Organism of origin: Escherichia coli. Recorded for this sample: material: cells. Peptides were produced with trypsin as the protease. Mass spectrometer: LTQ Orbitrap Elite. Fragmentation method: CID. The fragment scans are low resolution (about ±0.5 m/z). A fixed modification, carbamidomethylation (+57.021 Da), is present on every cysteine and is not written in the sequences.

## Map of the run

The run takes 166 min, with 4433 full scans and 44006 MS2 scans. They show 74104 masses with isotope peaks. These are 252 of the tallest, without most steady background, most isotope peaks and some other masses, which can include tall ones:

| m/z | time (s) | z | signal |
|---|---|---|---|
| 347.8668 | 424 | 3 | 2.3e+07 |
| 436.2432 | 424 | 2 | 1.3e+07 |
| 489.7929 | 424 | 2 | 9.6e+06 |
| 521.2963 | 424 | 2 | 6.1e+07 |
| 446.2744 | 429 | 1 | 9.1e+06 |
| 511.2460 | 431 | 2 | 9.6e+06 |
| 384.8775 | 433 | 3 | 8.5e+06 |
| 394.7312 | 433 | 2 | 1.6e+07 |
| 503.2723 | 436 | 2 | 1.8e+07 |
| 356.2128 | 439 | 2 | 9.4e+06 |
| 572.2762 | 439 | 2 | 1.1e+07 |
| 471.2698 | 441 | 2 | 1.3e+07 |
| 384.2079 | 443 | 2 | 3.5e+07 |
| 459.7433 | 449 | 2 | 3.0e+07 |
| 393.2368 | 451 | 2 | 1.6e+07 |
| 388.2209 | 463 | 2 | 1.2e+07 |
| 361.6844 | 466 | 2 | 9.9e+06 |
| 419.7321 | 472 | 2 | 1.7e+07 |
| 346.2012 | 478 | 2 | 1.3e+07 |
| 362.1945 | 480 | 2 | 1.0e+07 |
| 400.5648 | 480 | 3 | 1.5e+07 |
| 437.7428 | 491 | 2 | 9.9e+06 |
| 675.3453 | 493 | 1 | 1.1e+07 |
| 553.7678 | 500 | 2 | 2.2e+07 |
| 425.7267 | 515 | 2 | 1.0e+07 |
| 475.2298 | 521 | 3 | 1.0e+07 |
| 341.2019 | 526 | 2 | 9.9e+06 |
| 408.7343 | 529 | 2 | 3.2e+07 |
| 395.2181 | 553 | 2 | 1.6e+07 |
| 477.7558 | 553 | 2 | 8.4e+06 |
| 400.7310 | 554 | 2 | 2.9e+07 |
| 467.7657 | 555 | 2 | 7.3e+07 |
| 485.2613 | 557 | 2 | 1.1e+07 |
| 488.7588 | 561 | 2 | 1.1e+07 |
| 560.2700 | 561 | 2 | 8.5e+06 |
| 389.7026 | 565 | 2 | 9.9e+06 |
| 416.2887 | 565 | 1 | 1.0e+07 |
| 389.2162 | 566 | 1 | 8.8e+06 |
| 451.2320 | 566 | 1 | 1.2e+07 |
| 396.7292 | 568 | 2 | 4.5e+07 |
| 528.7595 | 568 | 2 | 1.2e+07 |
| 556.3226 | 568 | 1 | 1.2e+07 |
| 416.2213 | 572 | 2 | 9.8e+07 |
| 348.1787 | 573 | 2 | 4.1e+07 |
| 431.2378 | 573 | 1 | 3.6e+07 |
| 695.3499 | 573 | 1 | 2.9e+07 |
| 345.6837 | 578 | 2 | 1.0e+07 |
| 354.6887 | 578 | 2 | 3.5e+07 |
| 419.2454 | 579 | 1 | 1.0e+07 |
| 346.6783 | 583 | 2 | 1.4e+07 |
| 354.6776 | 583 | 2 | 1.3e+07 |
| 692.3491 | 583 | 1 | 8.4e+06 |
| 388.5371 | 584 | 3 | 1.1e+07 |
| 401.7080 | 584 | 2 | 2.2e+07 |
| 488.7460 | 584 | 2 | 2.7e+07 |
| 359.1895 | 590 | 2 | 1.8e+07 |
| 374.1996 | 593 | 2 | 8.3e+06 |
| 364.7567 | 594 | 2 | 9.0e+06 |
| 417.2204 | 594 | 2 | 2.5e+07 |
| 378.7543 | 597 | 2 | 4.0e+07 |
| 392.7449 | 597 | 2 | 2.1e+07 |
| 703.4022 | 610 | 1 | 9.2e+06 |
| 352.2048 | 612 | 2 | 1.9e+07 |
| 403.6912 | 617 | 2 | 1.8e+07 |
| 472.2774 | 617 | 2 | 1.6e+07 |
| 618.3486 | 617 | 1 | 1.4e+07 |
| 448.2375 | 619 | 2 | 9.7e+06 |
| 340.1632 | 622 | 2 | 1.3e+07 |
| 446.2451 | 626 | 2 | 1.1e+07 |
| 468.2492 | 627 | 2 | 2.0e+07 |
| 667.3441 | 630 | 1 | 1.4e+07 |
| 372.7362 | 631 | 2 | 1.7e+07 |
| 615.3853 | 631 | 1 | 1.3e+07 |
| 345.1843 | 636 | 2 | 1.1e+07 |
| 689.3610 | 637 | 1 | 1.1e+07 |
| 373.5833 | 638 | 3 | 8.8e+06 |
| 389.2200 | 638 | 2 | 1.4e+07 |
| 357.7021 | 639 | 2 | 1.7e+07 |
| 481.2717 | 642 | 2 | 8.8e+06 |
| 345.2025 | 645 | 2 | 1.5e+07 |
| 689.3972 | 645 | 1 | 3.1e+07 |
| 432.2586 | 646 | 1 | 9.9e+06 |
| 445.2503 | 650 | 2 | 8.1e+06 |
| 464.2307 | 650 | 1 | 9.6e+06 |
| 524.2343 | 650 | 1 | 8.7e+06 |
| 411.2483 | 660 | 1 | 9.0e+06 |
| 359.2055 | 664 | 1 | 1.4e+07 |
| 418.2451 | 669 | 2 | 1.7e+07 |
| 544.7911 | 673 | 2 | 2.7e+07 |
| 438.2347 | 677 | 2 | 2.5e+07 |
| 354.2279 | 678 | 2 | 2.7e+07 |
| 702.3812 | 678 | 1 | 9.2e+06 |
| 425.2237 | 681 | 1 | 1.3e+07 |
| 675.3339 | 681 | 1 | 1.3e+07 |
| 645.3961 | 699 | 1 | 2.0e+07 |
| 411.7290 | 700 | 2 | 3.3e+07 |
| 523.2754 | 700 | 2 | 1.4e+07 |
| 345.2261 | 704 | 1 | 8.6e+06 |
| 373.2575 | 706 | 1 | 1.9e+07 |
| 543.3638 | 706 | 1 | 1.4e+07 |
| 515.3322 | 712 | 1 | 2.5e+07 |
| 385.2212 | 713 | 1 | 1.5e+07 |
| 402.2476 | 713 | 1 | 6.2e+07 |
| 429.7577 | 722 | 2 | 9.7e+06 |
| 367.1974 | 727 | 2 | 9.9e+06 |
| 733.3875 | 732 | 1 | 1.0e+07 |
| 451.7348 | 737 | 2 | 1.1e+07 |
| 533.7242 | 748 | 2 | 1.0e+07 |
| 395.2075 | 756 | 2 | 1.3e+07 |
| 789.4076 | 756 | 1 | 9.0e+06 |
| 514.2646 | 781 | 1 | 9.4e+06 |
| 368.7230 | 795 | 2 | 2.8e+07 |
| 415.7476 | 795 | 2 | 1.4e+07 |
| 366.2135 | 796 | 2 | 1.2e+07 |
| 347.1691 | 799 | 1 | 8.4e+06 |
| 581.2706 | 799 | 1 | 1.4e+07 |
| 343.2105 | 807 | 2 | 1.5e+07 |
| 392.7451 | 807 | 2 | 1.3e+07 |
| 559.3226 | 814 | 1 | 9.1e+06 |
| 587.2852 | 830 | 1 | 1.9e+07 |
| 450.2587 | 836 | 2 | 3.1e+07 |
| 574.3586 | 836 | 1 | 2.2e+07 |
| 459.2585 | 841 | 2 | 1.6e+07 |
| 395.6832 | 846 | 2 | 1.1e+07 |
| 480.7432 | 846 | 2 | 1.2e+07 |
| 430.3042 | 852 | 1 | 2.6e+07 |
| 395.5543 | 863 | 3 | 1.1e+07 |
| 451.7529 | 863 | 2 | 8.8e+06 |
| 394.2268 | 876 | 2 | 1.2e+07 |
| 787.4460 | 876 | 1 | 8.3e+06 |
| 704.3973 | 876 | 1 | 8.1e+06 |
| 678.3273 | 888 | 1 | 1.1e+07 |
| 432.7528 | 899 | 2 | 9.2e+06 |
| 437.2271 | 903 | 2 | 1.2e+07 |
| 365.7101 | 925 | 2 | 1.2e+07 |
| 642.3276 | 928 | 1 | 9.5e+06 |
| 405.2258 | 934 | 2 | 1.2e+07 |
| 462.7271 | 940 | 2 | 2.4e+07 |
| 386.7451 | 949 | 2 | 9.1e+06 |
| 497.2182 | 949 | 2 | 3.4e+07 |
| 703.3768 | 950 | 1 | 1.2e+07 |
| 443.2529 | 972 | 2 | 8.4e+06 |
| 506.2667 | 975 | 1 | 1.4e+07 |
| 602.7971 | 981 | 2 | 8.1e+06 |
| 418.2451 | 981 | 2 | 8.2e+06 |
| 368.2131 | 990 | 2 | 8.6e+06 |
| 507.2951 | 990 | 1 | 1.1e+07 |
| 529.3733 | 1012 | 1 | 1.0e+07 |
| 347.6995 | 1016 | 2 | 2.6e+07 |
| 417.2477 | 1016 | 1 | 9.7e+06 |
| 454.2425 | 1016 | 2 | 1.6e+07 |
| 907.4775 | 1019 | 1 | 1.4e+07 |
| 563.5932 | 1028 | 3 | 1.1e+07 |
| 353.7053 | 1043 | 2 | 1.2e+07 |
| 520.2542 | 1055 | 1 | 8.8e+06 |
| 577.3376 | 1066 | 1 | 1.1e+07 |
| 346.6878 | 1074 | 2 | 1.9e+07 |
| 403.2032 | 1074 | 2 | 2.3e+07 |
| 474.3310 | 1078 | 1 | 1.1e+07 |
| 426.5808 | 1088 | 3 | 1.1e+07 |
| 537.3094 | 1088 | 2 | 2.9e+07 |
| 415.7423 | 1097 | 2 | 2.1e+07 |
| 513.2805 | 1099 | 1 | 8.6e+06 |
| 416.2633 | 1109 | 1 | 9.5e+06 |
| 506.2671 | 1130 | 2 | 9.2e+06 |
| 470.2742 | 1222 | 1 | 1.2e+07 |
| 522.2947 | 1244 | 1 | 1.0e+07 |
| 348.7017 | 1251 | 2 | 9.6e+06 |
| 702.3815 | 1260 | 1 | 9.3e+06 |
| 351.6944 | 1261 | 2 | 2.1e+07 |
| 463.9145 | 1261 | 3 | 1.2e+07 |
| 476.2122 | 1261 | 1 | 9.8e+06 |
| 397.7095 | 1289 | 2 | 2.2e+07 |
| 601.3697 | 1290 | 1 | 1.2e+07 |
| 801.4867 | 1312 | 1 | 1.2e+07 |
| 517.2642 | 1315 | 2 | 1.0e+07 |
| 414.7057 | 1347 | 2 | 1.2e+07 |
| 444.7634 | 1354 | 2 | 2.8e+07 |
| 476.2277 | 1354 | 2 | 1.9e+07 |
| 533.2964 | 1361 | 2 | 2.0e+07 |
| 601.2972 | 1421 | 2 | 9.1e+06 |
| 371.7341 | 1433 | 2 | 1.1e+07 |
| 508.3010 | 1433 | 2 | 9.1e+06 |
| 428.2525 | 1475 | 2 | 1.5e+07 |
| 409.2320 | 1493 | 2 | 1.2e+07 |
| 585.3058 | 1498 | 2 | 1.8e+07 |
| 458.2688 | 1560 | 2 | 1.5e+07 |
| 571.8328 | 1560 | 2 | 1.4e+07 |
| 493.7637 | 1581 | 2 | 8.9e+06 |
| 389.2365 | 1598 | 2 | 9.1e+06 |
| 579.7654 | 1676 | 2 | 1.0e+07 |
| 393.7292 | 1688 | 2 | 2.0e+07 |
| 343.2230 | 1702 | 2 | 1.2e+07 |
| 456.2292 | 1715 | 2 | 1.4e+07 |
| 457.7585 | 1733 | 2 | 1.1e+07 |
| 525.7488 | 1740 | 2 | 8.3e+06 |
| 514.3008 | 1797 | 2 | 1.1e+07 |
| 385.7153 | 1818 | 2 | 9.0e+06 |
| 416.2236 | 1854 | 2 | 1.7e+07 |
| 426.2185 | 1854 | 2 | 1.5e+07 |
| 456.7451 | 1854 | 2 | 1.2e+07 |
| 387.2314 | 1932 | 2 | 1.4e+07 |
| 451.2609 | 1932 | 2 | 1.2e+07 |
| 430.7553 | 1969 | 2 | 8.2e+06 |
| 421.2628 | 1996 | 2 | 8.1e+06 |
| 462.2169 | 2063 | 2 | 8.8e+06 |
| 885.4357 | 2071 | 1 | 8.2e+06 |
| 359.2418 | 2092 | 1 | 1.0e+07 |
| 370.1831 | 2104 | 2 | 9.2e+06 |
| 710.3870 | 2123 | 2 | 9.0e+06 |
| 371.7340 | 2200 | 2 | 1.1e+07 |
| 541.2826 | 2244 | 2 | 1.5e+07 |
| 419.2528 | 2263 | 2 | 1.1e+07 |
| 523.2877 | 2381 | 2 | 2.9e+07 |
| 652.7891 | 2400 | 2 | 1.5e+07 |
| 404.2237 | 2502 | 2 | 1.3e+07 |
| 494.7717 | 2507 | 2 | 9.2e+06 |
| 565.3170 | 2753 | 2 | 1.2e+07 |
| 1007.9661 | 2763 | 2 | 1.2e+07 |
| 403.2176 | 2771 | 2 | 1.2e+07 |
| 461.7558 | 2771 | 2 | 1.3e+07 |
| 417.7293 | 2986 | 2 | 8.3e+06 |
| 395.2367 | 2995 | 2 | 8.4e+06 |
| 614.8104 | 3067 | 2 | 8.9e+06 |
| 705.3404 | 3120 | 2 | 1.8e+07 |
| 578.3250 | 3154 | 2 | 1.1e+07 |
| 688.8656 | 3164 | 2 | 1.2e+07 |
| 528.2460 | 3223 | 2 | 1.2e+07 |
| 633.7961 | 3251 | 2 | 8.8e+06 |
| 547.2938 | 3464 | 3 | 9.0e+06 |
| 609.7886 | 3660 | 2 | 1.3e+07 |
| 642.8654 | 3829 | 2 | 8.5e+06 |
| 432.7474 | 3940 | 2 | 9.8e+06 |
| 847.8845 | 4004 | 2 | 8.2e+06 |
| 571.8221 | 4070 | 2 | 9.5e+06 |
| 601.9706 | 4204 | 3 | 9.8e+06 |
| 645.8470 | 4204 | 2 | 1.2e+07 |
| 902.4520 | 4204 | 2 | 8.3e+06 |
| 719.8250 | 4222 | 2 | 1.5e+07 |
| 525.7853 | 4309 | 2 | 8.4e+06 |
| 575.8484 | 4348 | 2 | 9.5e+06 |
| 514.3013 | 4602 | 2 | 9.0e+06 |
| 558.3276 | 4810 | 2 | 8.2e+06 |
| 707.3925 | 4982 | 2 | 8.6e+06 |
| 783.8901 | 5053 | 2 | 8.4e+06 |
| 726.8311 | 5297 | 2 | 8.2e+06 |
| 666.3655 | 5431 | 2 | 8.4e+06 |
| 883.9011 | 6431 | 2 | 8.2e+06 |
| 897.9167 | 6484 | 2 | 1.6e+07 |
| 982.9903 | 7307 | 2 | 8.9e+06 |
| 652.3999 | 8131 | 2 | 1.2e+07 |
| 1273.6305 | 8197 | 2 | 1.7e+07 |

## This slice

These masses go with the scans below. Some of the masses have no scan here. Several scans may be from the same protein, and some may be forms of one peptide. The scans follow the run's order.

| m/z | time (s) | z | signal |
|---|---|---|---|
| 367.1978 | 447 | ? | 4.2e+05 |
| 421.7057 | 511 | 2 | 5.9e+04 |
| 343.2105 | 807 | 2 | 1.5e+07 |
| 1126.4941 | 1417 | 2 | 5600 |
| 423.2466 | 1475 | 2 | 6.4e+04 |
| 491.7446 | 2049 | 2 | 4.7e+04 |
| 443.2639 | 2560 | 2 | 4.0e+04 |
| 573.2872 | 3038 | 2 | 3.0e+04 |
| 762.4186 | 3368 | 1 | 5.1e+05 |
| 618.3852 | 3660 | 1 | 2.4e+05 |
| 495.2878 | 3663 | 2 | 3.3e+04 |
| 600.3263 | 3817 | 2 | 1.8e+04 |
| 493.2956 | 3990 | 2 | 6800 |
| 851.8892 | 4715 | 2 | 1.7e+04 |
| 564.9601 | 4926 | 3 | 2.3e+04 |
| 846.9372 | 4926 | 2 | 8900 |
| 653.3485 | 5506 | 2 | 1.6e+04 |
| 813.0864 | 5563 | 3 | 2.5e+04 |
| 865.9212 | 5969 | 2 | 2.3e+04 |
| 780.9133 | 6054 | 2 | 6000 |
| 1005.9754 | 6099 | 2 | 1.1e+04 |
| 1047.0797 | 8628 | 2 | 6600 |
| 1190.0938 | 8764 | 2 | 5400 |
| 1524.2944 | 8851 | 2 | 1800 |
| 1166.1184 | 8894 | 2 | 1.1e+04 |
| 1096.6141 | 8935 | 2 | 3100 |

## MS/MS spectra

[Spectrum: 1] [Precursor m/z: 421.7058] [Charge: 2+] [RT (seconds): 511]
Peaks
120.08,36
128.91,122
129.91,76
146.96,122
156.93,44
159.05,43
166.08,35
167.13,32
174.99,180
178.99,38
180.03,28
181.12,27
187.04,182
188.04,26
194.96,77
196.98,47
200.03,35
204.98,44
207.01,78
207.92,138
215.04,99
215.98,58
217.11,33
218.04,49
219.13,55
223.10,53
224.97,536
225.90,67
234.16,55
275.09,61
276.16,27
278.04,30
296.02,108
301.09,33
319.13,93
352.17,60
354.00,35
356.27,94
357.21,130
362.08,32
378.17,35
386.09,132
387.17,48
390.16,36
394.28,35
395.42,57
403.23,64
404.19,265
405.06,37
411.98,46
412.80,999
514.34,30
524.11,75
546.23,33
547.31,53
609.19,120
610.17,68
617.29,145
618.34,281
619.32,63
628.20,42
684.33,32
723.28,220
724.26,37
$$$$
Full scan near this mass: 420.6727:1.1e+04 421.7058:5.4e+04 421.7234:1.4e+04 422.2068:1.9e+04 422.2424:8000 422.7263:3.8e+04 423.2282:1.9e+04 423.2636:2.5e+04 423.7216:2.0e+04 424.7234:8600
Peak assignments:
* 120.08 = y1
* 187.04 = a2
* 196.98 = b2-H2O
* 215.04 = b2
* 234.16 = y2
* 352.17 = b3
* 412.80 = precursor-H2O²⁺
* 609.19 = b5
* 628.20 = y5
* 723.28 = b6
Best hit: TIHQENT (highly likely)
From: 2-C-methyl-D-erythritol 4-phosphate cytidylyltransferase (ispD, Q8X7Y4)

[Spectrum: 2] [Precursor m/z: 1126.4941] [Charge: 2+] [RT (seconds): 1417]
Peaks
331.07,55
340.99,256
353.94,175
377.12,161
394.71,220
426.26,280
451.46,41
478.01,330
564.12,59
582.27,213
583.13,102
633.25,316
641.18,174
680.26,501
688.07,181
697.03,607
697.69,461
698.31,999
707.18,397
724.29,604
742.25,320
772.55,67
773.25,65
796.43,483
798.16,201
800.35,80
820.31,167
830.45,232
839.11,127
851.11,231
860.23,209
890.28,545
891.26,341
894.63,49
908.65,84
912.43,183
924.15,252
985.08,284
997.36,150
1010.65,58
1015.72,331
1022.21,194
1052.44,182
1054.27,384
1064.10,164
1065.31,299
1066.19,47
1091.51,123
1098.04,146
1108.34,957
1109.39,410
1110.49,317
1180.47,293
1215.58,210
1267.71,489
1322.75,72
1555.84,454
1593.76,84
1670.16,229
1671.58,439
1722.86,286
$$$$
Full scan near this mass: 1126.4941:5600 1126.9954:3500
Peak assignments: no assignments
Best hit: no confident match

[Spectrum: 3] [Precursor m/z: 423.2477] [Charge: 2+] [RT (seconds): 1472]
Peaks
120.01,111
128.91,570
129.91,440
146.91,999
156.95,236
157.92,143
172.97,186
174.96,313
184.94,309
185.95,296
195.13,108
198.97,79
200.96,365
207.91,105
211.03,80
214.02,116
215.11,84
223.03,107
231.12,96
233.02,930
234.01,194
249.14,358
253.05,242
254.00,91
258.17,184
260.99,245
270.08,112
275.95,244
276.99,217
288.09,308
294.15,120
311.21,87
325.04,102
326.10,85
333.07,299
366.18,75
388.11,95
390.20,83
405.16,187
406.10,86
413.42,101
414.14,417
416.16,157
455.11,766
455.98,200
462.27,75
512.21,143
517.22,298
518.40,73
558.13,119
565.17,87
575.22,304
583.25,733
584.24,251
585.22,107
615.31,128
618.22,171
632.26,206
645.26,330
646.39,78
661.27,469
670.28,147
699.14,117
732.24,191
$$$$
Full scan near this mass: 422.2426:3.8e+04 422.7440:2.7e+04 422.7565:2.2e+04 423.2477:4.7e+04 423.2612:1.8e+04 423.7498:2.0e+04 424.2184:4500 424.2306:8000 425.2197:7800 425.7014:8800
Peak assignments:
* 172.97 = a2
* 174.96 = y1
* 200.96 = b2
* 270.08 = y2-H2O
* 288.09 = y2
* 414.14 = precursor-H2O²⁺
* 416.16 = y3
* 517.22 = y4
* 518.40 = y4+i
* 558.13 = b5
* 645.26 = y5
* 646.39 = y5+i
* 732.24 = y6
Best hit: LSQTQLR (almost certain)
From: DNA polymerase III subunit delta (holA, P28630)

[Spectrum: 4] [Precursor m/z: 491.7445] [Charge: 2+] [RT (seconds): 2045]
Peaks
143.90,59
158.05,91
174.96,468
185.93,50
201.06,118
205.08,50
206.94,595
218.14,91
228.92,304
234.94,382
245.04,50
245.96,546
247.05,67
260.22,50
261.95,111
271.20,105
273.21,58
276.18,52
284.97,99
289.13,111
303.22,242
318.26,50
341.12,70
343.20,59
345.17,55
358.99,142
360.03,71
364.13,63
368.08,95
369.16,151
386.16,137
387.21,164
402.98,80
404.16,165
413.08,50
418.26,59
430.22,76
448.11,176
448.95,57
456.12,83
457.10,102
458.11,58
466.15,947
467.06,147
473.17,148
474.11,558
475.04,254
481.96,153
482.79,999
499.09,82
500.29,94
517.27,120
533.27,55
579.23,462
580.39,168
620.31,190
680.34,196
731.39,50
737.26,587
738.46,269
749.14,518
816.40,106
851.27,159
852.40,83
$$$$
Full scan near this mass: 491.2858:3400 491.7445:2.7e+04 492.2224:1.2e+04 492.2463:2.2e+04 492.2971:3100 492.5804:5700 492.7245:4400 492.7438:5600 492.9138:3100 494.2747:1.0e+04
Peak assignments:
* 158.05 = y1-NH3
* 174.96 = y1
* 218.14 = a2
* 228.92 = b2-NH3
* 245.96 = b2
* 284.97 = b3-H2O
* 303.22 = y2 or b3
* 369.16 = y6²⁺
* 386.16 = b4-H2O
* 404.16 = b4
* 448.11 = y3-H2O
* 448.95 = y3-H2O+i
* 466.15 = y3
* 467.06 = y3+i
* 482.79 = precursor-H2O²⁺
* 499.09 = b5-H2O
* 517.27 = b5
* 579.23 = y4
* 580.39 = y4+i
* 680.34 = y5 or b6
* 737.26 = y6
* 851.27 = y7
* 852.40 = y7+i
Best hit: MNGTIYQR (almost certain)
From: Inner membrane protein YjcH (yjcH, P0AF54)

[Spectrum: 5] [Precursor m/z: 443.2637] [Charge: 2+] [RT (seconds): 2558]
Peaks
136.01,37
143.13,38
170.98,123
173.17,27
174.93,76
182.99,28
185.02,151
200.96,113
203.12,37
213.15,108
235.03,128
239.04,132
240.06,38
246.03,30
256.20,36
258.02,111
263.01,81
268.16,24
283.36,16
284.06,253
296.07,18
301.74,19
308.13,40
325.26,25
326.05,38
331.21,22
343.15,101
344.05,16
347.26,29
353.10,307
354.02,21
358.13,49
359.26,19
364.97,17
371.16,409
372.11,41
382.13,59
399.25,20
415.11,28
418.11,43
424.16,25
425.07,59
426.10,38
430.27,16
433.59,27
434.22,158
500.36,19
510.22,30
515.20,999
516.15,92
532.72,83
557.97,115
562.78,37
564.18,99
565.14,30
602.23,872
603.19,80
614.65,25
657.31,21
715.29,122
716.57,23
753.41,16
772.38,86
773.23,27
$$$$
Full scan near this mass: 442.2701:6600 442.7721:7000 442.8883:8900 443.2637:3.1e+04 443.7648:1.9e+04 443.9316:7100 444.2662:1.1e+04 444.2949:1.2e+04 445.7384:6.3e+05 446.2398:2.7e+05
Peak assignments:
* 170.98 = b2
* 174.93 = y1
* 246.03 = y2
* 256.20 = a3
* 258.02 = y5²⁺
* 284.06 = b3
* 343.15 = a4
* 353.10 = b4-H2O
* 354.02 = b4-H2O+i
* 358.13 = y7²⁺
* 371.16 = b4
* 372.11 = b4+i
* 418.11 = y4
* 434.22 = precursor-H2O²⁺
* 515.20 = y5
* 516.15 = y5+i
* 602.23 = y6
* 603.19 = y6+i
* 715.29 = y7
* 772.38 = y8
* 773.23 = y8+i
Best hit: LGISPATAR (almost certain)
From: HTH-type transcriptional regulator UlaR (ulaR, P0A9W2)

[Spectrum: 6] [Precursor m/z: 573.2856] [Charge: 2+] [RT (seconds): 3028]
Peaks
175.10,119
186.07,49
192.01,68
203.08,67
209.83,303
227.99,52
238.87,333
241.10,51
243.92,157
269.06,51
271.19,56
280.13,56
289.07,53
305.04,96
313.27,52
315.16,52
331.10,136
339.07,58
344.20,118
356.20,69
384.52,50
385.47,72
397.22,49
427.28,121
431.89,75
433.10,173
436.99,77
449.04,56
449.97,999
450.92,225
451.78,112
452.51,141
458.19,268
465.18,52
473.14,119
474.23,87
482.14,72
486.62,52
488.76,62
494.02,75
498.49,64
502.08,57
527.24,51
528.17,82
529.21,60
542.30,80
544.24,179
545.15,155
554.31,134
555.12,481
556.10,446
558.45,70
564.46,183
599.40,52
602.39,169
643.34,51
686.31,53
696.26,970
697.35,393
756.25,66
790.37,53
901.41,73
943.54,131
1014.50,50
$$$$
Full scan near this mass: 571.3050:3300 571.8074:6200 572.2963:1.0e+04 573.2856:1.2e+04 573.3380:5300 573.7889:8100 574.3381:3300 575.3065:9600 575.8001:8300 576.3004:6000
Peak assignments: no assignments
Best hit: not identified

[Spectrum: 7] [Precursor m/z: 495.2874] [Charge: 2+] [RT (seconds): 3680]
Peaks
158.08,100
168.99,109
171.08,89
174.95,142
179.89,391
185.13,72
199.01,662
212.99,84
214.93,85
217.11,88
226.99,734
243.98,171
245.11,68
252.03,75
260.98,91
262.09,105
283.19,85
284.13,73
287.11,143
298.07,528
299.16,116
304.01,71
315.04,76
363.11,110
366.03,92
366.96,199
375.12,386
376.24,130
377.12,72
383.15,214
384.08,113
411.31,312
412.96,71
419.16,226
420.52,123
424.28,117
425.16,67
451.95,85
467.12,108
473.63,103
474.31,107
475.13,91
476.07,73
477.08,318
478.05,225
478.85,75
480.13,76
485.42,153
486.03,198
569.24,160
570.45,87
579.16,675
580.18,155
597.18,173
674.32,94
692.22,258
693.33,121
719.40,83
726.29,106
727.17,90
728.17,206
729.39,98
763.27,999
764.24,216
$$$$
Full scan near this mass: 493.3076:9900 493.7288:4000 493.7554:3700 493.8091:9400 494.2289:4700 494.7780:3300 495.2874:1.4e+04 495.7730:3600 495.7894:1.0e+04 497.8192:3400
Peak assignments:
* 174.95 = y1
* 199.01 = a2
* 226.99 = b2
* 243.98 = y2-H2O
* 262.09 = y2
* 298.07 = b3
* 363.11 = y3
* 411.31 = b4
* 480.13 = b5-H2O
* 579.16 = y5
* 580.18 = y5+i
* 692.22 = y6
* 693.33 = y6+i
* 763.27 = y7
* 764.24 = y7+i
Best hit: LLALSETSR (almost certain)
From: 2-C-methyl-D-erythritol 4-phosphate cytidylyltransferase (ispD, Q8X7Y4)

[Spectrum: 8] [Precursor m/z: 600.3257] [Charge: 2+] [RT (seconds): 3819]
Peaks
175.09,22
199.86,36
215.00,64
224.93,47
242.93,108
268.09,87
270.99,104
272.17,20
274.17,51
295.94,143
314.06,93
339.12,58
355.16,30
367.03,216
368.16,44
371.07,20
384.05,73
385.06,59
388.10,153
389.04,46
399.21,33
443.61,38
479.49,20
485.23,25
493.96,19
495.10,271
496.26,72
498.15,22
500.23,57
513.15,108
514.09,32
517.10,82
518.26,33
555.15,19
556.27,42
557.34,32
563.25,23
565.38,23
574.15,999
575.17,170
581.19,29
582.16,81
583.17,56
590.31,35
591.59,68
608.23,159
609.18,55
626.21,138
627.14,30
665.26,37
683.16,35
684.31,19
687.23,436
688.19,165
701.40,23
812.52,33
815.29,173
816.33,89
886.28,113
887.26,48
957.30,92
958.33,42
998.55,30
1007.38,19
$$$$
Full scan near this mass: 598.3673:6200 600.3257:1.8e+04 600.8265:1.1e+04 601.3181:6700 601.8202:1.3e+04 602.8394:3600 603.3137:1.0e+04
Peak assignments:
* 175.09 = y1
* 215.00 = a2
* 224.93 = b2-H2O
* 242.93 = b2
* 274.17 = y2
* 295.94 = b3-H2O
* 314.06 = b3
* 367.03 = b4-H2O
* 368.16 = b4-H2O+i
* 371.07 = y3-NH3
* 385.06 = b4
* 388.10 = y3
* 389.04 = y3+i
* 443.61 = y8²⁺
* 495.10 = b5-H2O
* 496.26 = b5-H2O+i
* 513.15 = b5
* 514.09 = b5+i
* 517.10 = y4
* 518.26 = y4+i
* 574.15 = y5
* 575.17 = y5+i
* 608.23 = b6-H2O
* 626.21 = b6
* 627.14 = b6+i
* 665.26 = b7-H2O
* 683.16 = b7
* 684.31 = b7+i
* 687.23 = y6
* 688.19 = y6+i
* 815.29 = y7
* 816.33 = y7+i
* 886.28 = y8
* 887.26 = y8+i
* 957.30 = y9
* 958.33 = y9+i
* 1007.38 = b10-H2O
Best hit: ELAAQIGENVR (almost certain)
From: ATP-dependent RNA helicase RhlE (rhlE, P25888)

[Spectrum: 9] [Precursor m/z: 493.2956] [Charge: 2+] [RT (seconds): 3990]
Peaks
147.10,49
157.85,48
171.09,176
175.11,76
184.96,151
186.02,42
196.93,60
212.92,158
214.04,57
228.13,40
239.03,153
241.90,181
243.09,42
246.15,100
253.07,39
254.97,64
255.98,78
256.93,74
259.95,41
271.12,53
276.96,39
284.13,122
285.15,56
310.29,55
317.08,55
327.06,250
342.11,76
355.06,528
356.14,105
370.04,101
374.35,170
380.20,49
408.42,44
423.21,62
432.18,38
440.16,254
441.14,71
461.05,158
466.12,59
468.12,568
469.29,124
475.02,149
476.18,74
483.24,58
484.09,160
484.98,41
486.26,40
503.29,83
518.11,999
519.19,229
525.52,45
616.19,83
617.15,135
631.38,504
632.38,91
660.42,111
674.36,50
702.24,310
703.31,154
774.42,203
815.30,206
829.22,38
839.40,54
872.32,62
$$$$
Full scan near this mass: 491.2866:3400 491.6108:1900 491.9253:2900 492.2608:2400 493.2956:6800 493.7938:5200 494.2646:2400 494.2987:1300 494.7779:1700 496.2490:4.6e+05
Peak assignments:
* 171.09 = b2
* 175.11 = y1
* 246.15 = y2
* 255.98 = a3
* 284.13 = b3
* 317.08 = y3
* 327.06 = a4
* 355.06 = b4
* 356.14 = b4+i
* 440.16 = a5
* 461.05 = y5
* 468.12 = b5
* 469.29 = b5+i
* 484.09 = precursor-H2O²⁺
* 518.11 = y6
* 519.19 = y6+i
* 631.38 = y7
* 632.38 = y7+i
* 702.24 = y8
* 703.31 = y8+i
* 815.30 = y9
* 872.32 = y10
Best hit: IGLALGSGAAR (almost certain)
From: NTE family protein RssA (rssA, P0AFR0)

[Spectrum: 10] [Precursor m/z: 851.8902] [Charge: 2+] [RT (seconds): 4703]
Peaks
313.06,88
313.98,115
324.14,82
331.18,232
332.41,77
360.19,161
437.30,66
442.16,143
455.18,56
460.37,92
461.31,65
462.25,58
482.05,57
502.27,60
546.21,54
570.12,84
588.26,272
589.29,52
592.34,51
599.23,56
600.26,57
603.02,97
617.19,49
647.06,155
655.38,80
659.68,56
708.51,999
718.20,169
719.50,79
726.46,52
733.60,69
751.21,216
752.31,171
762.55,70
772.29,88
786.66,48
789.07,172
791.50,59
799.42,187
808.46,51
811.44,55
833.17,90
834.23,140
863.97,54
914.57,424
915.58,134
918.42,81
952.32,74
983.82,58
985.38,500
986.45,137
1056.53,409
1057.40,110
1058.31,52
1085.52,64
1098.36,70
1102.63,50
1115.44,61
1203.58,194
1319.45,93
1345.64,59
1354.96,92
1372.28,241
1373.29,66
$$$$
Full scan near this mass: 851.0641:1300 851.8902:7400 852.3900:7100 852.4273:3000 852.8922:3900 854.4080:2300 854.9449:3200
Peak assignments:
* 313.06 = y3-H2O
* 313.98 = y3-NH3
* 331.18 = y3
* 442.16 = y4-H2O
* 460.37 = y4
* 482.05 = b5-H2O
* 570.12 = y5-H2O
* 588.26 = y5
* 589.29 = y5+i
* 647.06 = b6
* 659.68 = y11²⁺
* 708.51 = y12²⁺
* 718.20 = b7
* 751.21 = y6
* 789.07 = b8
* 914.57 = y7
* 915.58 = y7+i
* 952.32 = b9
* 985.38 = y8
* 986.45 = y8+i
* 1056.53 = y9
* 1057.40 = y9+i
* 1115.44 = b10
* 1203.58 = y10
* 1372.28 = b12
* 1373.29 = b12+i
Best hit: DGDPDFAAYYKEPSK (almost certain)
From: Phosphoglycerol transferase I (mdoB, Q8XB59)

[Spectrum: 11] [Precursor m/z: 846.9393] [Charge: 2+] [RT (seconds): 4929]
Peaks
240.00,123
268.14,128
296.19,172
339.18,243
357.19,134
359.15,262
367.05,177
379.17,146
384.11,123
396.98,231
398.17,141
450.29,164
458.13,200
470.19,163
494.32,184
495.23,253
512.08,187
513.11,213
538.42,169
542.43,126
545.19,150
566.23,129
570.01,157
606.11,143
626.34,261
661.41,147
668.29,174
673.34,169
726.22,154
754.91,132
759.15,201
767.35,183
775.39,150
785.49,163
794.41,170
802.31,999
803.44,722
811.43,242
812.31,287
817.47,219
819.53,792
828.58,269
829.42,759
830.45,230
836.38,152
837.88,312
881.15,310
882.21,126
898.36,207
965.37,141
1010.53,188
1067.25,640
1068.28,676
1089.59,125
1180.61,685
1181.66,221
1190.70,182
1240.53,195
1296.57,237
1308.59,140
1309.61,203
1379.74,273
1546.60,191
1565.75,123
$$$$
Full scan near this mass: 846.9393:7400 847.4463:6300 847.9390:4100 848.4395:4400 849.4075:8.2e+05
Compared with scan 8, this peptide measures about 493.23 Da heavier. The peaks in common include scan 8's b5 and b6. Moved by the same mass: that scan's y1 to 668.29 (y5 here), y2 to 767.35 (y6 here), y3 to 881.15 (y7 here), y4 to 1010.53 (y8 here), y5 to 1067.25 (y9 here).
Peak assignments:
* 296.19 = b3-H2O
* 357.19 = a4
* 367.05 = b4-H2O
* 379.17 = y3-H2O
* 396.98 = y3
* 495.23 = b5-H2O
* 512.08 = y4
* 513.11 = b5
* 626.34 = b6
* 668.29 = y5
* 767.35 = y6
* 794.41 = b8-H2O
* 812.31 = b8
* 837.88 = precursor-H2O²⁺
* 881.15 = y7
* 882.21 = y7+i
* 1010.53 = y8
* 1067.25 = y9
* 1180.61 = y10
* 1296.57 = b12
* 1308.59 = y11
* 1379.74 = y12
* 1546.60 = b14
Best hit: ELAAQIGENVRDYSK (almost certain)
From: ATP-dependent RNA helicase RhlE (rhlE, P25888)

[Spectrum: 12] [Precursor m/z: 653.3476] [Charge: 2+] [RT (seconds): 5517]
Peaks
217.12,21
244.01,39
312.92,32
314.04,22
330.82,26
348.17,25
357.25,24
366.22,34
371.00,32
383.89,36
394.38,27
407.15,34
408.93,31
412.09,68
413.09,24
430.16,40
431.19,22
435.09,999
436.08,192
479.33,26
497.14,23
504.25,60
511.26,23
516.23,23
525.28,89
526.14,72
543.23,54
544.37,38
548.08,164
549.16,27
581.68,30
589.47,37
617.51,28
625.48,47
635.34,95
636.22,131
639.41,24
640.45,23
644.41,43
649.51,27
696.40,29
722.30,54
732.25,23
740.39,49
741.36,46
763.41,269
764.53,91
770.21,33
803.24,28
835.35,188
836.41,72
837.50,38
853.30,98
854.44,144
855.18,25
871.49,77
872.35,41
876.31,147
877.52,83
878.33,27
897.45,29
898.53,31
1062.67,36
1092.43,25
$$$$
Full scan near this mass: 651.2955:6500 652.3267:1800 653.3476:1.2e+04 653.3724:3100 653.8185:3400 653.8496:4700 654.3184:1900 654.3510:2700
Peak assignments:
* 244.01 = b2
* 312.92 = b3-H2O
* 412.09 = b4-H2O
* 430.16 = b4
* 435.09 = y3
* 436.08 = y3+i
* 525.28 = b5-H2O
* 543.23 = b5
* 548.08 = y4
* 549.16 = y4+i
* 740.39 = b7-H2O
* 763.41 = y6
* 764.53 = y6+i
* 853.30 = b8-H2O
* 854.44 = b8-NH3
* 871.49 = b8
* 872.35 = b8+i
* 876.31 = y7
Best hit: ENSVLNTIPYR (almost certain)
From: Peptidoglycan D,D-transpeptidase FtsI (ftsI, P0AD69)

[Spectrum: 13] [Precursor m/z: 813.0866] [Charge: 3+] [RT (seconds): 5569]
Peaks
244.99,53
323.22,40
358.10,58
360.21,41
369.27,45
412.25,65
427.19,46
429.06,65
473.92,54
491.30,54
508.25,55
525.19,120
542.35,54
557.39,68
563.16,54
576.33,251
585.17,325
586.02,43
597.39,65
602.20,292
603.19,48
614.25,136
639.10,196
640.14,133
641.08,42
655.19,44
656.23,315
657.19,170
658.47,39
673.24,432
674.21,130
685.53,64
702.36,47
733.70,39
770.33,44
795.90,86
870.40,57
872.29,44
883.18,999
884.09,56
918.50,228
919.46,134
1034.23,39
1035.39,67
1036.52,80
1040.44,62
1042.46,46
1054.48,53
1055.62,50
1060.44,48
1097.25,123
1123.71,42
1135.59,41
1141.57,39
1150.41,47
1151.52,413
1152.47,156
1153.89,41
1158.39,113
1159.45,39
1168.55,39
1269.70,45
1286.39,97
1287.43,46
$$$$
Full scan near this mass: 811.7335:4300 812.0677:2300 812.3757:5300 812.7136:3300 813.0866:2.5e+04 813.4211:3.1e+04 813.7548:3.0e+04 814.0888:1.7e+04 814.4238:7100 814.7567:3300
Peak assignments:
* 244.99 = b2
* 360.21 = b3
* 576.33 = y11²⁺
* 585.17 = b5-NH3 or y5-NH3
* 602.20 = y5 or b5
* 655.19 = b6-H2O
* 656.23 = b6-NH3
* 657.19 = b6-NH3+i
* 673.24 = b6
* 674.21 = b6+i
* 770.33 = b7
* 870.40 = y8
* 883.18 = y17²⁺
* 918.50 = y18²⁺ or b18²⁺
* 1036.52 = y10-H2O
* 1054.48 = y10
* 1097.25 = y21²⁺
* 1151.52 = y11
* 1152.47 = y11+i
* 1158.39 = b11
* 1159.45 = b11+i
Best hit: LMDNQAPTTSVKPPSGPNGAWLR (almost certain)
From: Membrane-bound lytic murein transglycosylase B (mltB, P41052)

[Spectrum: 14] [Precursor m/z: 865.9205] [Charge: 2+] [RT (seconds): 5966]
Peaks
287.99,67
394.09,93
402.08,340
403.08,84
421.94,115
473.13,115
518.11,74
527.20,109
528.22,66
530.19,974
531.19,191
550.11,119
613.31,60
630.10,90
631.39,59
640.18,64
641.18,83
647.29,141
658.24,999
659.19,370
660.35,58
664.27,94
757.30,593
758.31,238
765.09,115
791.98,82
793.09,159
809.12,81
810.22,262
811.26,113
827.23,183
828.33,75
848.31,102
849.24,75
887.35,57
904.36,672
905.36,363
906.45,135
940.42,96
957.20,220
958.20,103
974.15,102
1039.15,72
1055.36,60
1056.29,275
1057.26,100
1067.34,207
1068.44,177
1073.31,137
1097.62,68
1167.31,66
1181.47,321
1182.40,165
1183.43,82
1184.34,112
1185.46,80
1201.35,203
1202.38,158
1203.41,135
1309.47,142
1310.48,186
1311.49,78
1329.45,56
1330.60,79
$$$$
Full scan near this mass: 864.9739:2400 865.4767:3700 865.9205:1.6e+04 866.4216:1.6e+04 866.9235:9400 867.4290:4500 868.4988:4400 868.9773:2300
Peak assignments:
* 287.99 = y2
* 394.09 = a4
* 402.08 = y3
* 403.08 = y3+i
* 421.94 = b4
* 473.13 = y4
* 530.19 = y5
* 531.19 = y5+i
* 550.11 = b5
* 640.18 = y6-H2O
* 641.18 = y6-NH3
* 658.24 = y6
* 659.19 = y6+i
* 664.27 = b6
* 757.30 = y7
* 758.31 = y7+i
* 809.12 = b7-H2O or y14²⁺
* 810.22 = b7-NH3
* 811.26 = b7-NH3+i
* 827.23 = b7
* 828.33 = b7+i
* 887.35 = y8-NH3
* 904.36 = y8
* 905.36 = y8+i
* 957.20 = b8-NH3
* 958.20 = b8-NH3+i
* 974.15 = b8
* 1055.36 = b9-H2O
* 1056.29 = b9-NH3
* 1057.26 = b9-NH3+i
* 1067.34 = y9
* 1068.44 = y9+i
* 1073.31 = b9
* 1181.47 = y10
* 1182.40 = y10+i
* 1184.34 = b10-NH3
* 1185.46 = b10-NH3+i
* 1201.35 = b10
* 1202.38 = b10+i
* 1309.47 = y11
* 1329.45 = b12
Best hit: NSGYQNYFVQGANLR (almost certain)
From: Phosphoglycerol transferase I (mdoB, Q8XB59)

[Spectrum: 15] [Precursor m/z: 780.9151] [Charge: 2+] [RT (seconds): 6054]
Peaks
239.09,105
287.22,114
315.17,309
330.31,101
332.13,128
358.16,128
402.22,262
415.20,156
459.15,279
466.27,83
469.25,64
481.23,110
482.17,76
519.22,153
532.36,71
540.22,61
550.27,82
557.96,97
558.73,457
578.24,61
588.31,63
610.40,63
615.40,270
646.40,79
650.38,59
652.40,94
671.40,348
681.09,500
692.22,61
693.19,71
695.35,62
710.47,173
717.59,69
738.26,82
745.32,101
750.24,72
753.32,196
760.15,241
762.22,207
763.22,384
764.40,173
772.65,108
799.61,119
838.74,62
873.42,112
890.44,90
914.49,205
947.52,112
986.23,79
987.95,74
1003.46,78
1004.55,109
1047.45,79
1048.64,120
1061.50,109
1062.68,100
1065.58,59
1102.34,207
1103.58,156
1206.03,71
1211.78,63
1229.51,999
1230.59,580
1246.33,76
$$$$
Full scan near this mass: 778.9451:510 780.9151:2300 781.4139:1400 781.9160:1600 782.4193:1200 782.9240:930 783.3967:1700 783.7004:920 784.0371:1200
Peak assignments:
* 315.17 = y3
* 332.13 = b3
* 402.22 = y4
* 459.15 = y5
* 540.22 = y6-H2O
* 615.40 = y12²⁺
* 671.40 = y7
* 681.09 = y13²⁺
* 745.32 = y14²⁺
* 760.15 = b7-NH3
* 873.42 = b8-NH3
* 890.44 = b8
* 947.52 = y9
* 1003.46 = b9
* 1061.50 = y10
* 1102.34 = b10
* 1211.78 = y12-H2O
* 1229.51 = y12
* 1230.59 = y12+i
Best hit: AEMPANYLIVGSPAK (almost certain)
From: Phenylacetic acid degradation protein PaaY (paaY, P77181)

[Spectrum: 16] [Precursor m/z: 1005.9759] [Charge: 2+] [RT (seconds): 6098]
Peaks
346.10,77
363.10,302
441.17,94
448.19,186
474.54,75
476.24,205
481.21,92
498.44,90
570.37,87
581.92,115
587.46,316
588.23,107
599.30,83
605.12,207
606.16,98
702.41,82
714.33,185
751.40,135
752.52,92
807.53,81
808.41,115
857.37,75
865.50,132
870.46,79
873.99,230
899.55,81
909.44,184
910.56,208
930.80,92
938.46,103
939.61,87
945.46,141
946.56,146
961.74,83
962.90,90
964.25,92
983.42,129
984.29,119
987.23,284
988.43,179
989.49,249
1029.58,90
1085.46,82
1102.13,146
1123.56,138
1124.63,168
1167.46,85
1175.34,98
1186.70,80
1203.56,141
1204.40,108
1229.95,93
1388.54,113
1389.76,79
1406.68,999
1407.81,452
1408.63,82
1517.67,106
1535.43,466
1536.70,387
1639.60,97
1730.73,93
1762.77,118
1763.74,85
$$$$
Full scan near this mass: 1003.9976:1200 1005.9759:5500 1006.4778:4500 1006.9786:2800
Peak assignments:
* 346.10 = b3-NH3
* 363.10 = b3
* 448.19 = a4
* 476.24 = b4
* 605.12 = b5
* 606.16 = b5+i
* 702.41 = b6
* 751.40 = y6
* 808.41 = y7
* 870.46 = b8-H2O
* 909.44 = y8
* 946.56 = y17-H2O²⁺
* 983.42 = b9-H2O
* 1085.46 = b10-NH3
* 1123.56 = y10
* 1203.56 = b11
* 1204.40 = b11+i
* 1406.68 = y13
* 1407.81 = y13+i
* 1517.67 = y14-H2O
* 1762.77 = y16
* 1763.74 = y16+i
Best hit: TM(ox)NIEPDALTTGDKNEFV (almost certain)
From: Peptidoglycan D,D-transpeptidase FtsI (ftsI, P0AD69)

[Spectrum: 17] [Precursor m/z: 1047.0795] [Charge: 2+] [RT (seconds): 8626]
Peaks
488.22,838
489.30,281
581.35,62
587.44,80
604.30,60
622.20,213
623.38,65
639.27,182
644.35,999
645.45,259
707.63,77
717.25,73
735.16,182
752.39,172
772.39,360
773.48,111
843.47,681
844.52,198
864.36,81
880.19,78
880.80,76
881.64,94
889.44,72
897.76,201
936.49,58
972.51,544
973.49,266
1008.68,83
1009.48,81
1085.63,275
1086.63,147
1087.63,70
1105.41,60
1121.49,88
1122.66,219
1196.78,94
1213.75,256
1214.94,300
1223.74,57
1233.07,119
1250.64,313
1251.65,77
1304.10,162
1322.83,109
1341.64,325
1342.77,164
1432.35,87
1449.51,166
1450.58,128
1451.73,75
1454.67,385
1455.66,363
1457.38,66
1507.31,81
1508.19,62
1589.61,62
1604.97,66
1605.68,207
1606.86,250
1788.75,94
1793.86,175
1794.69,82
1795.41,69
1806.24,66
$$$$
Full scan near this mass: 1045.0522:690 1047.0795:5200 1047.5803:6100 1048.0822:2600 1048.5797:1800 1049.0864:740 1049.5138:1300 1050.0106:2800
Peak assignments:
* 488.22 = y4
* 489.30 = y4+i
* 587.44 = y5
* 622.20 = b6-NH3
* 623.38 = b6-NH3+i
* 639.27 = b6
* 644.35 = y6
* 645.45 = y6+i
* 752.39 = b7
* 772.39 = y7
* 773.48 = y7+i
* 843.47 = y8
* 844.52 = y8+i
* 897.76 = y16²⁺
* 972.51 = y9
* 973.49 = y9+i
* 1085.63 = y10
* 1086.63 = y10+i
* 1121.49 = b10
* 1213.75 = y11
* 1250.64 = b11
* 1251.65 = b11+i
* 1341.64 = y12
* 1342.77 = y12+i
* 1454.67 = y13
* 1455.66 = y13+i
* 1605.68 = b15
* 1606.86 = b15+i
* 1793.86 = y16
* 1794.69 = y16+i
Best hit: NANPEILQQLEAQGVSILR (almost certain)
From: HTH-type transcriptional regulator UlaR (ulaR, P0A9W2)

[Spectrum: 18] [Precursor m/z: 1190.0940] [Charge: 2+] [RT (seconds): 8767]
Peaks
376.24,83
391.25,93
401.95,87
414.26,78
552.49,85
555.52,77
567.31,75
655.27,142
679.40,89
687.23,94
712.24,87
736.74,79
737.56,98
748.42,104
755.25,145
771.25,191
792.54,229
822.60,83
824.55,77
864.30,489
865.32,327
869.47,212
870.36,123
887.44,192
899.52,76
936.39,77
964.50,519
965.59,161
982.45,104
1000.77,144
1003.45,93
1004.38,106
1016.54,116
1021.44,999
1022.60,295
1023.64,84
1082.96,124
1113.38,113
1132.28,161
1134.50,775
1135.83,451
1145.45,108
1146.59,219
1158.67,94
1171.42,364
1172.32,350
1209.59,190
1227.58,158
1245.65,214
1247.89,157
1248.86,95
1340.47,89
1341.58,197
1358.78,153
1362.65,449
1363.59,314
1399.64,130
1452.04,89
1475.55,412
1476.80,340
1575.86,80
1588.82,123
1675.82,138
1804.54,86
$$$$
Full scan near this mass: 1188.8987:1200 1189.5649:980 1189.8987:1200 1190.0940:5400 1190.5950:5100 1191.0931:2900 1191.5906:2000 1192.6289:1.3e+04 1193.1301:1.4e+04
Peak assignments:
* 401.95 = y4
* 687.23 = b7-NH3
* 792.54 = y7
* 887.44 = b9-NH3
* 964.50 = y9
* 965.59 = y9+i
* 1003.45 = y10-H2O
* 1004.38 = y10-NH3
* 1021.44 = y10
* 1022.60 = y10+i
* 1132.28 = b11
* 1134.50 = y11
* 1227.58 = b12-H2O
* 1245.65 = b12
* 1340.47 = b13-H2O
* 1341.58 = b13-NH3
* 1358.78 = b13
* 1362.65 = y13
* 1363.59 = y13+i
* 1475.55 = y14
* 1675.82 = y16
Best hit: NTMDNGATVLDILGGDNYLGLGR (almost certain)
From: Phosphoglycerol transferase I (mdoB, Q8XB59)

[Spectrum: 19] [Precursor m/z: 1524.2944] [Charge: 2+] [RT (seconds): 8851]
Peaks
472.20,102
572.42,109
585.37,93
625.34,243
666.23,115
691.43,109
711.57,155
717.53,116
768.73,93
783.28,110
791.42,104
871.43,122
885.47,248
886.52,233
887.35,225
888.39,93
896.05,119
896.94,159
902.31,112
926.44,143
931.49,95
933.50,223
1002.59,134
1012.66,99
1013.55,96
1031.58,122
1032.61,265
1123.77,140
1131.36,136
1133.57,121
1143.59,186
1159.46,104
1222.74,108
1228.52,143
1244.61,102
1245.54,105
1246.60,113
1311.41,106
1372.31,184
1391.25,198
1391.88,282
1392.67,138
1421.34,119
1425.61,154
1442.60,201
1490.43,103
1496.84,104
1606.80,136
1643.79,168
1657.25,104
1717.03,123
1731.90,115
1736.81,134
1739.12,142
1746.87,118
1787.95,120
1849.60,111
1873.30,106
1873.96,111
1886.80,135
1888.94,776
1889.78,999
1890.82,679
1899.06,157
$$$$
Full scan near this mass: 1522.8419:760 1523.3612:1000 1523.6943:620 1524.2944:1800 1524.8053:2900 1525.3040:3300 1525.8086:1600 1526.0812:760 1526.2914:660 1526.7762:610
Peak assignments:
* 472.20 = y4
* 791.42 = a8
* 871.43 = y9-NH3
* 1002.59 = y10
* 1031.58 = b10
* 1131.36 = y11 or a11
* 1159.46 = b11
* 1228.52 = a12
* 1244.61 = y12
* 1391.88 = y13
* 1425.61 = b14-NH3
* 1442.60 = b14
* 1888.94 = y18
* 1889.78 = y18+i
* 1899.06 = b18-H2O
Best hit: ELAEFAASLVQPGETIFIENGSSNALLAR (highly likely)
From: Uncharacterized HTH-type transcriptional regulator YciT (yciT, P76034)

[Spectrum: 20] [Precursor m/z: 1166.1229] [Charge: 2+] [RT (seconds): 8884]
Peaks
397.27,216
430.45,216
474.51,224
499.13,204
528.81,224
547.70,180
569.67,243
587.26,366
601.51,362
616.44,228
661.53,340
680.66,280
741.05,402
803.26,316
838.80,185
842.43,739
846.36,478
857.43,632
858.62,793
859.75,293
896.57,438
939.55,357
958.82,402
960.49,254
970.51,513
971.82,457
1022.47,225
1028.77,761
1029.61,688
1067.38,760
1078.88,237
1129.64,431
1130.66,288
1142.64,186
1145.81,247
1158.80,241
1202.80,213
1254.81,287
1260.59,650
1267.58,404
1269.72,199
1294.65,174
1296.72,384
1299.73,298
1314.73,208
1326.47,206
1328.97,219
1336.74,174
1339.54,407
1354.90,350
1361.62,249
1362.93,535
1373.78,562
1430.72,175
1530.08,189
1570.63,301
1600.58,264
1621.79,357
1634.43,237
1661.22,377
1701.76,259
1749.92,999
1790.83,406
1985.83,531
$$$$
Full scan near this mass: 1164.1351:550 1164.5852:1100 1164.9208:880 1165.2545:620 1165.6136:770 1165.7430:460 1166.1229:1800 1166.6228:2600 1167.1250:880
Peak assignments:
* 842.43 = b7-NH3
* 960.49 = y9
* 1145.81 = y11
* 1260.59 = y12
* 1296.72 = b11-H2O
* 1314.73 = b11
* 1373.78 = y13
Best hit: QQTILQM(ox)VIDQGQVSVTDLAK (highly likely)
From: Uncharacterized HTH-type transcriptional regulator YciT (yciT, P76034)

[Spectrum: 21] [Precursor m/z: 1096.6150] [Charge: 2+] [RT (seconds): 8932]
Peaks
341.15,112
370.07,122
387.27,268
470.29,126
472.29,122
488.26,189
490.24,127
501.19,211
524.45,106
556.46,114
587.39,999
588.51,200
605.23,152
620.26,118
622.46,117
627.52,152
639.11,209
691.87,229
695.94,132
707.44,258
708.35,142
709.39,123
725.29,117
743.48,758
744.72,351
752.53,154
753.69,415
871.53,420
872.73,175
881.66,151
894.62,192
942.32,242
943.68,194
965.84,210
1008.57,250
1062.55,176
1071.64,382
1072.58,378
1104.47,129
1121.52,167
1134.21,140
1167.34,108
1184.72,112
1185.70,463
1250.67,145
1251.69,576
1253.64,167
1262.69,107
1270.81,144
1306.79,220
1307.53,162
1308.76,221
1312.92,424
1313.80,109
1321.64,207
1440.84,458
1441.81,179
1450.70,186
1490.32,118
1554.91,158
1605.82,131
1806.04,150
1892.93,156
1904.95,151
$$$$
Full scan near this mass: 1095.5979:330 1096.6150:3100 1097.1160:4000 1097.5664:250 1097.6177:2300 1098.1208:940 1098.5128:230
Compared with scan 17, this peptide measures about 99.07 Da heavier. Recurring here: scan 17's b7, b10, b11 and b15. Shifted by that mass: that scan's y4 to 587.39 (y5 here), y6 to 743.48 (y7 here), y7 to 871.53 (y8 here), y9 to 1071.64 (y10 here), y10 to 1184.72 (y11 here).
Peak assignments:
* 387.27 = y3
* 587.39 = y5
* 588.51 = y5+i
* 743.48 = y7
* 752.53 = b7
* 871.53 = y8
* 1008.57 = b9
* 1071.64 = y10
* 1104.47 = b10-NH3
* 1121.52 = b10
* 1184.72 = y11
* 1250.67 = b11
* 1312.92 = y12
* 1313.80 = y12+i
* 1321.64 = b12
* 1440.84 = y13
* 1441.81 = y13+i
* 1605.82 = b15
* 1806.04 = b17
* 1892.93 = y17
Best hit: NANPEILQQLEAQGVSILRV (almost certain)
From: HTH-type transcriptional regulator UlaR (ulaR, P0A9W2)

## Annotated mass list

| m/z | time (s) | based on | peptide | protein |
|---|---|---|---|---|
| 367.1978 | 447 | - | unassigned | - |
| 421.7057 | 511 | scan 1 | TIHQENT | ispD |
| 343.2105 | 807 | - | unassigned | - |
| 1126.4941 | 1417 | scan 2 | unassigned | - |
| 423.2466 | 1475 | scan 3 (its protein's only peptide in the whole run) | LSQTQLR | holA (rests on one peptide) |
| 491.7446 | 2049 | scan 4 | MNGTIYQR | yjcH |
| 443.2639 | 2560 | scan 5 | LGISPATAR | ulaR |
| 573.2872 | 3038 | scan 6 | unassigned | - |
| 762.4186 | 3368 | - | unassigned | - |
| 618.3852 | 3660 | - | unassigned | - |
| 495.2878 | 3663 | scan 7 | LLALSETSR | ispD |
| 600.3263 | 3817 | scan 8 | ELAAQIGENVR | rhlE |
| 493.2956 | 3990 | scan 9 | IGLALGSGAAR | rssA |
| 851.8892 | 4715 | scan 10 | DGDPDFAAYYKEPSK | mdoB |
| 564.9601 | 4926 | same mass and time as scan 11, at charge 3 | ELAAQIGENVRDYSK | rhlE |
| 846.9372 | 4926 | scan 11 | ELAAQIGENVRDYSK | rhlE |
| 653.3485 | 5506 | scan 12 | ENSVLNTIPYR | ftsI |
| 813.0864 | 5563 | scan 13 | LMDNQAPTTSVKPPSGPNGAWLR | mltB |
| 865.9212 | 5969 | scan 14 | NSGYQNYFVQGANLR | mdoB |
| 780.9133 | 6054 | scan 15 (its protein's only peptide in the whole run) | AEMPANYLIVGSPAK | paaY (rests on one peptide) |
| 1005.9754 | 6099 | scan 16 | TM(ox)NIEPDALTTGDKNEFV | ftsI |
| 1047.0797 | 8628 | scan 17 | NANPEILQQLEAQGVSILR | ulaR |
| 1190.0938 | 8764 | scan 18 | NTMDNGATVLDILGGDNYLGLGR | mdoB |
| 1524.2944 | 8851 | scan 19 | ELAEFAASLVQPGETIFIENGSSNALLAR | yciT |
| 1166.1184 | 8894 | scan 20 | QQTILQM(ox)VIDQGQVSVTDLAK | yciT |
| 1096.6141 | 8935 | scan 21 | NANPEILQQLEAQGVSILRV | ulaR |

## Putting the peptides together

- Scans 1 and 7: 2 peptides of 2-C-methyl-D-erythritol 4-phosphate cytidylyltransferase (ispD, Q8X7Y4). These scans cover residues 120-128 and 230-236 of its 236 residues.
- Scans 5, 17 and 21: 3 peptides of HTH-type transcriptional regulator UlaR (ulaR, P0A9W2). These scans cover residues 29-37 and 232-251 of its 251 residues.
- Scans 8 and 11: 2 peptides of ATP-dependent RNA helicase RhlE (rhlE, P25888). These scans cover residues 86-100 of its 454 residues.
- Scans 10, 14 and 18: 3 peptides of Phosphoglycerol transferase I (mdoB, Q8XB59). These scans cover residues 141-155, 252-266 and 433-455 of its 763 residues.
- Scans 12 and 16: 2 peptides of Peptidoglycan D,D-transpeptidase FtsI (ftsI, P0AD69). These scans cover residues 325-335 and 560-577 of its 588 residues.
- Scans 19 and 20: 2 peptides of Uncharacterized HTH-type transcriptional regulator YciT (yciT, P76034). These scans cover residues 5-25 and 75-103 of its 249 residues.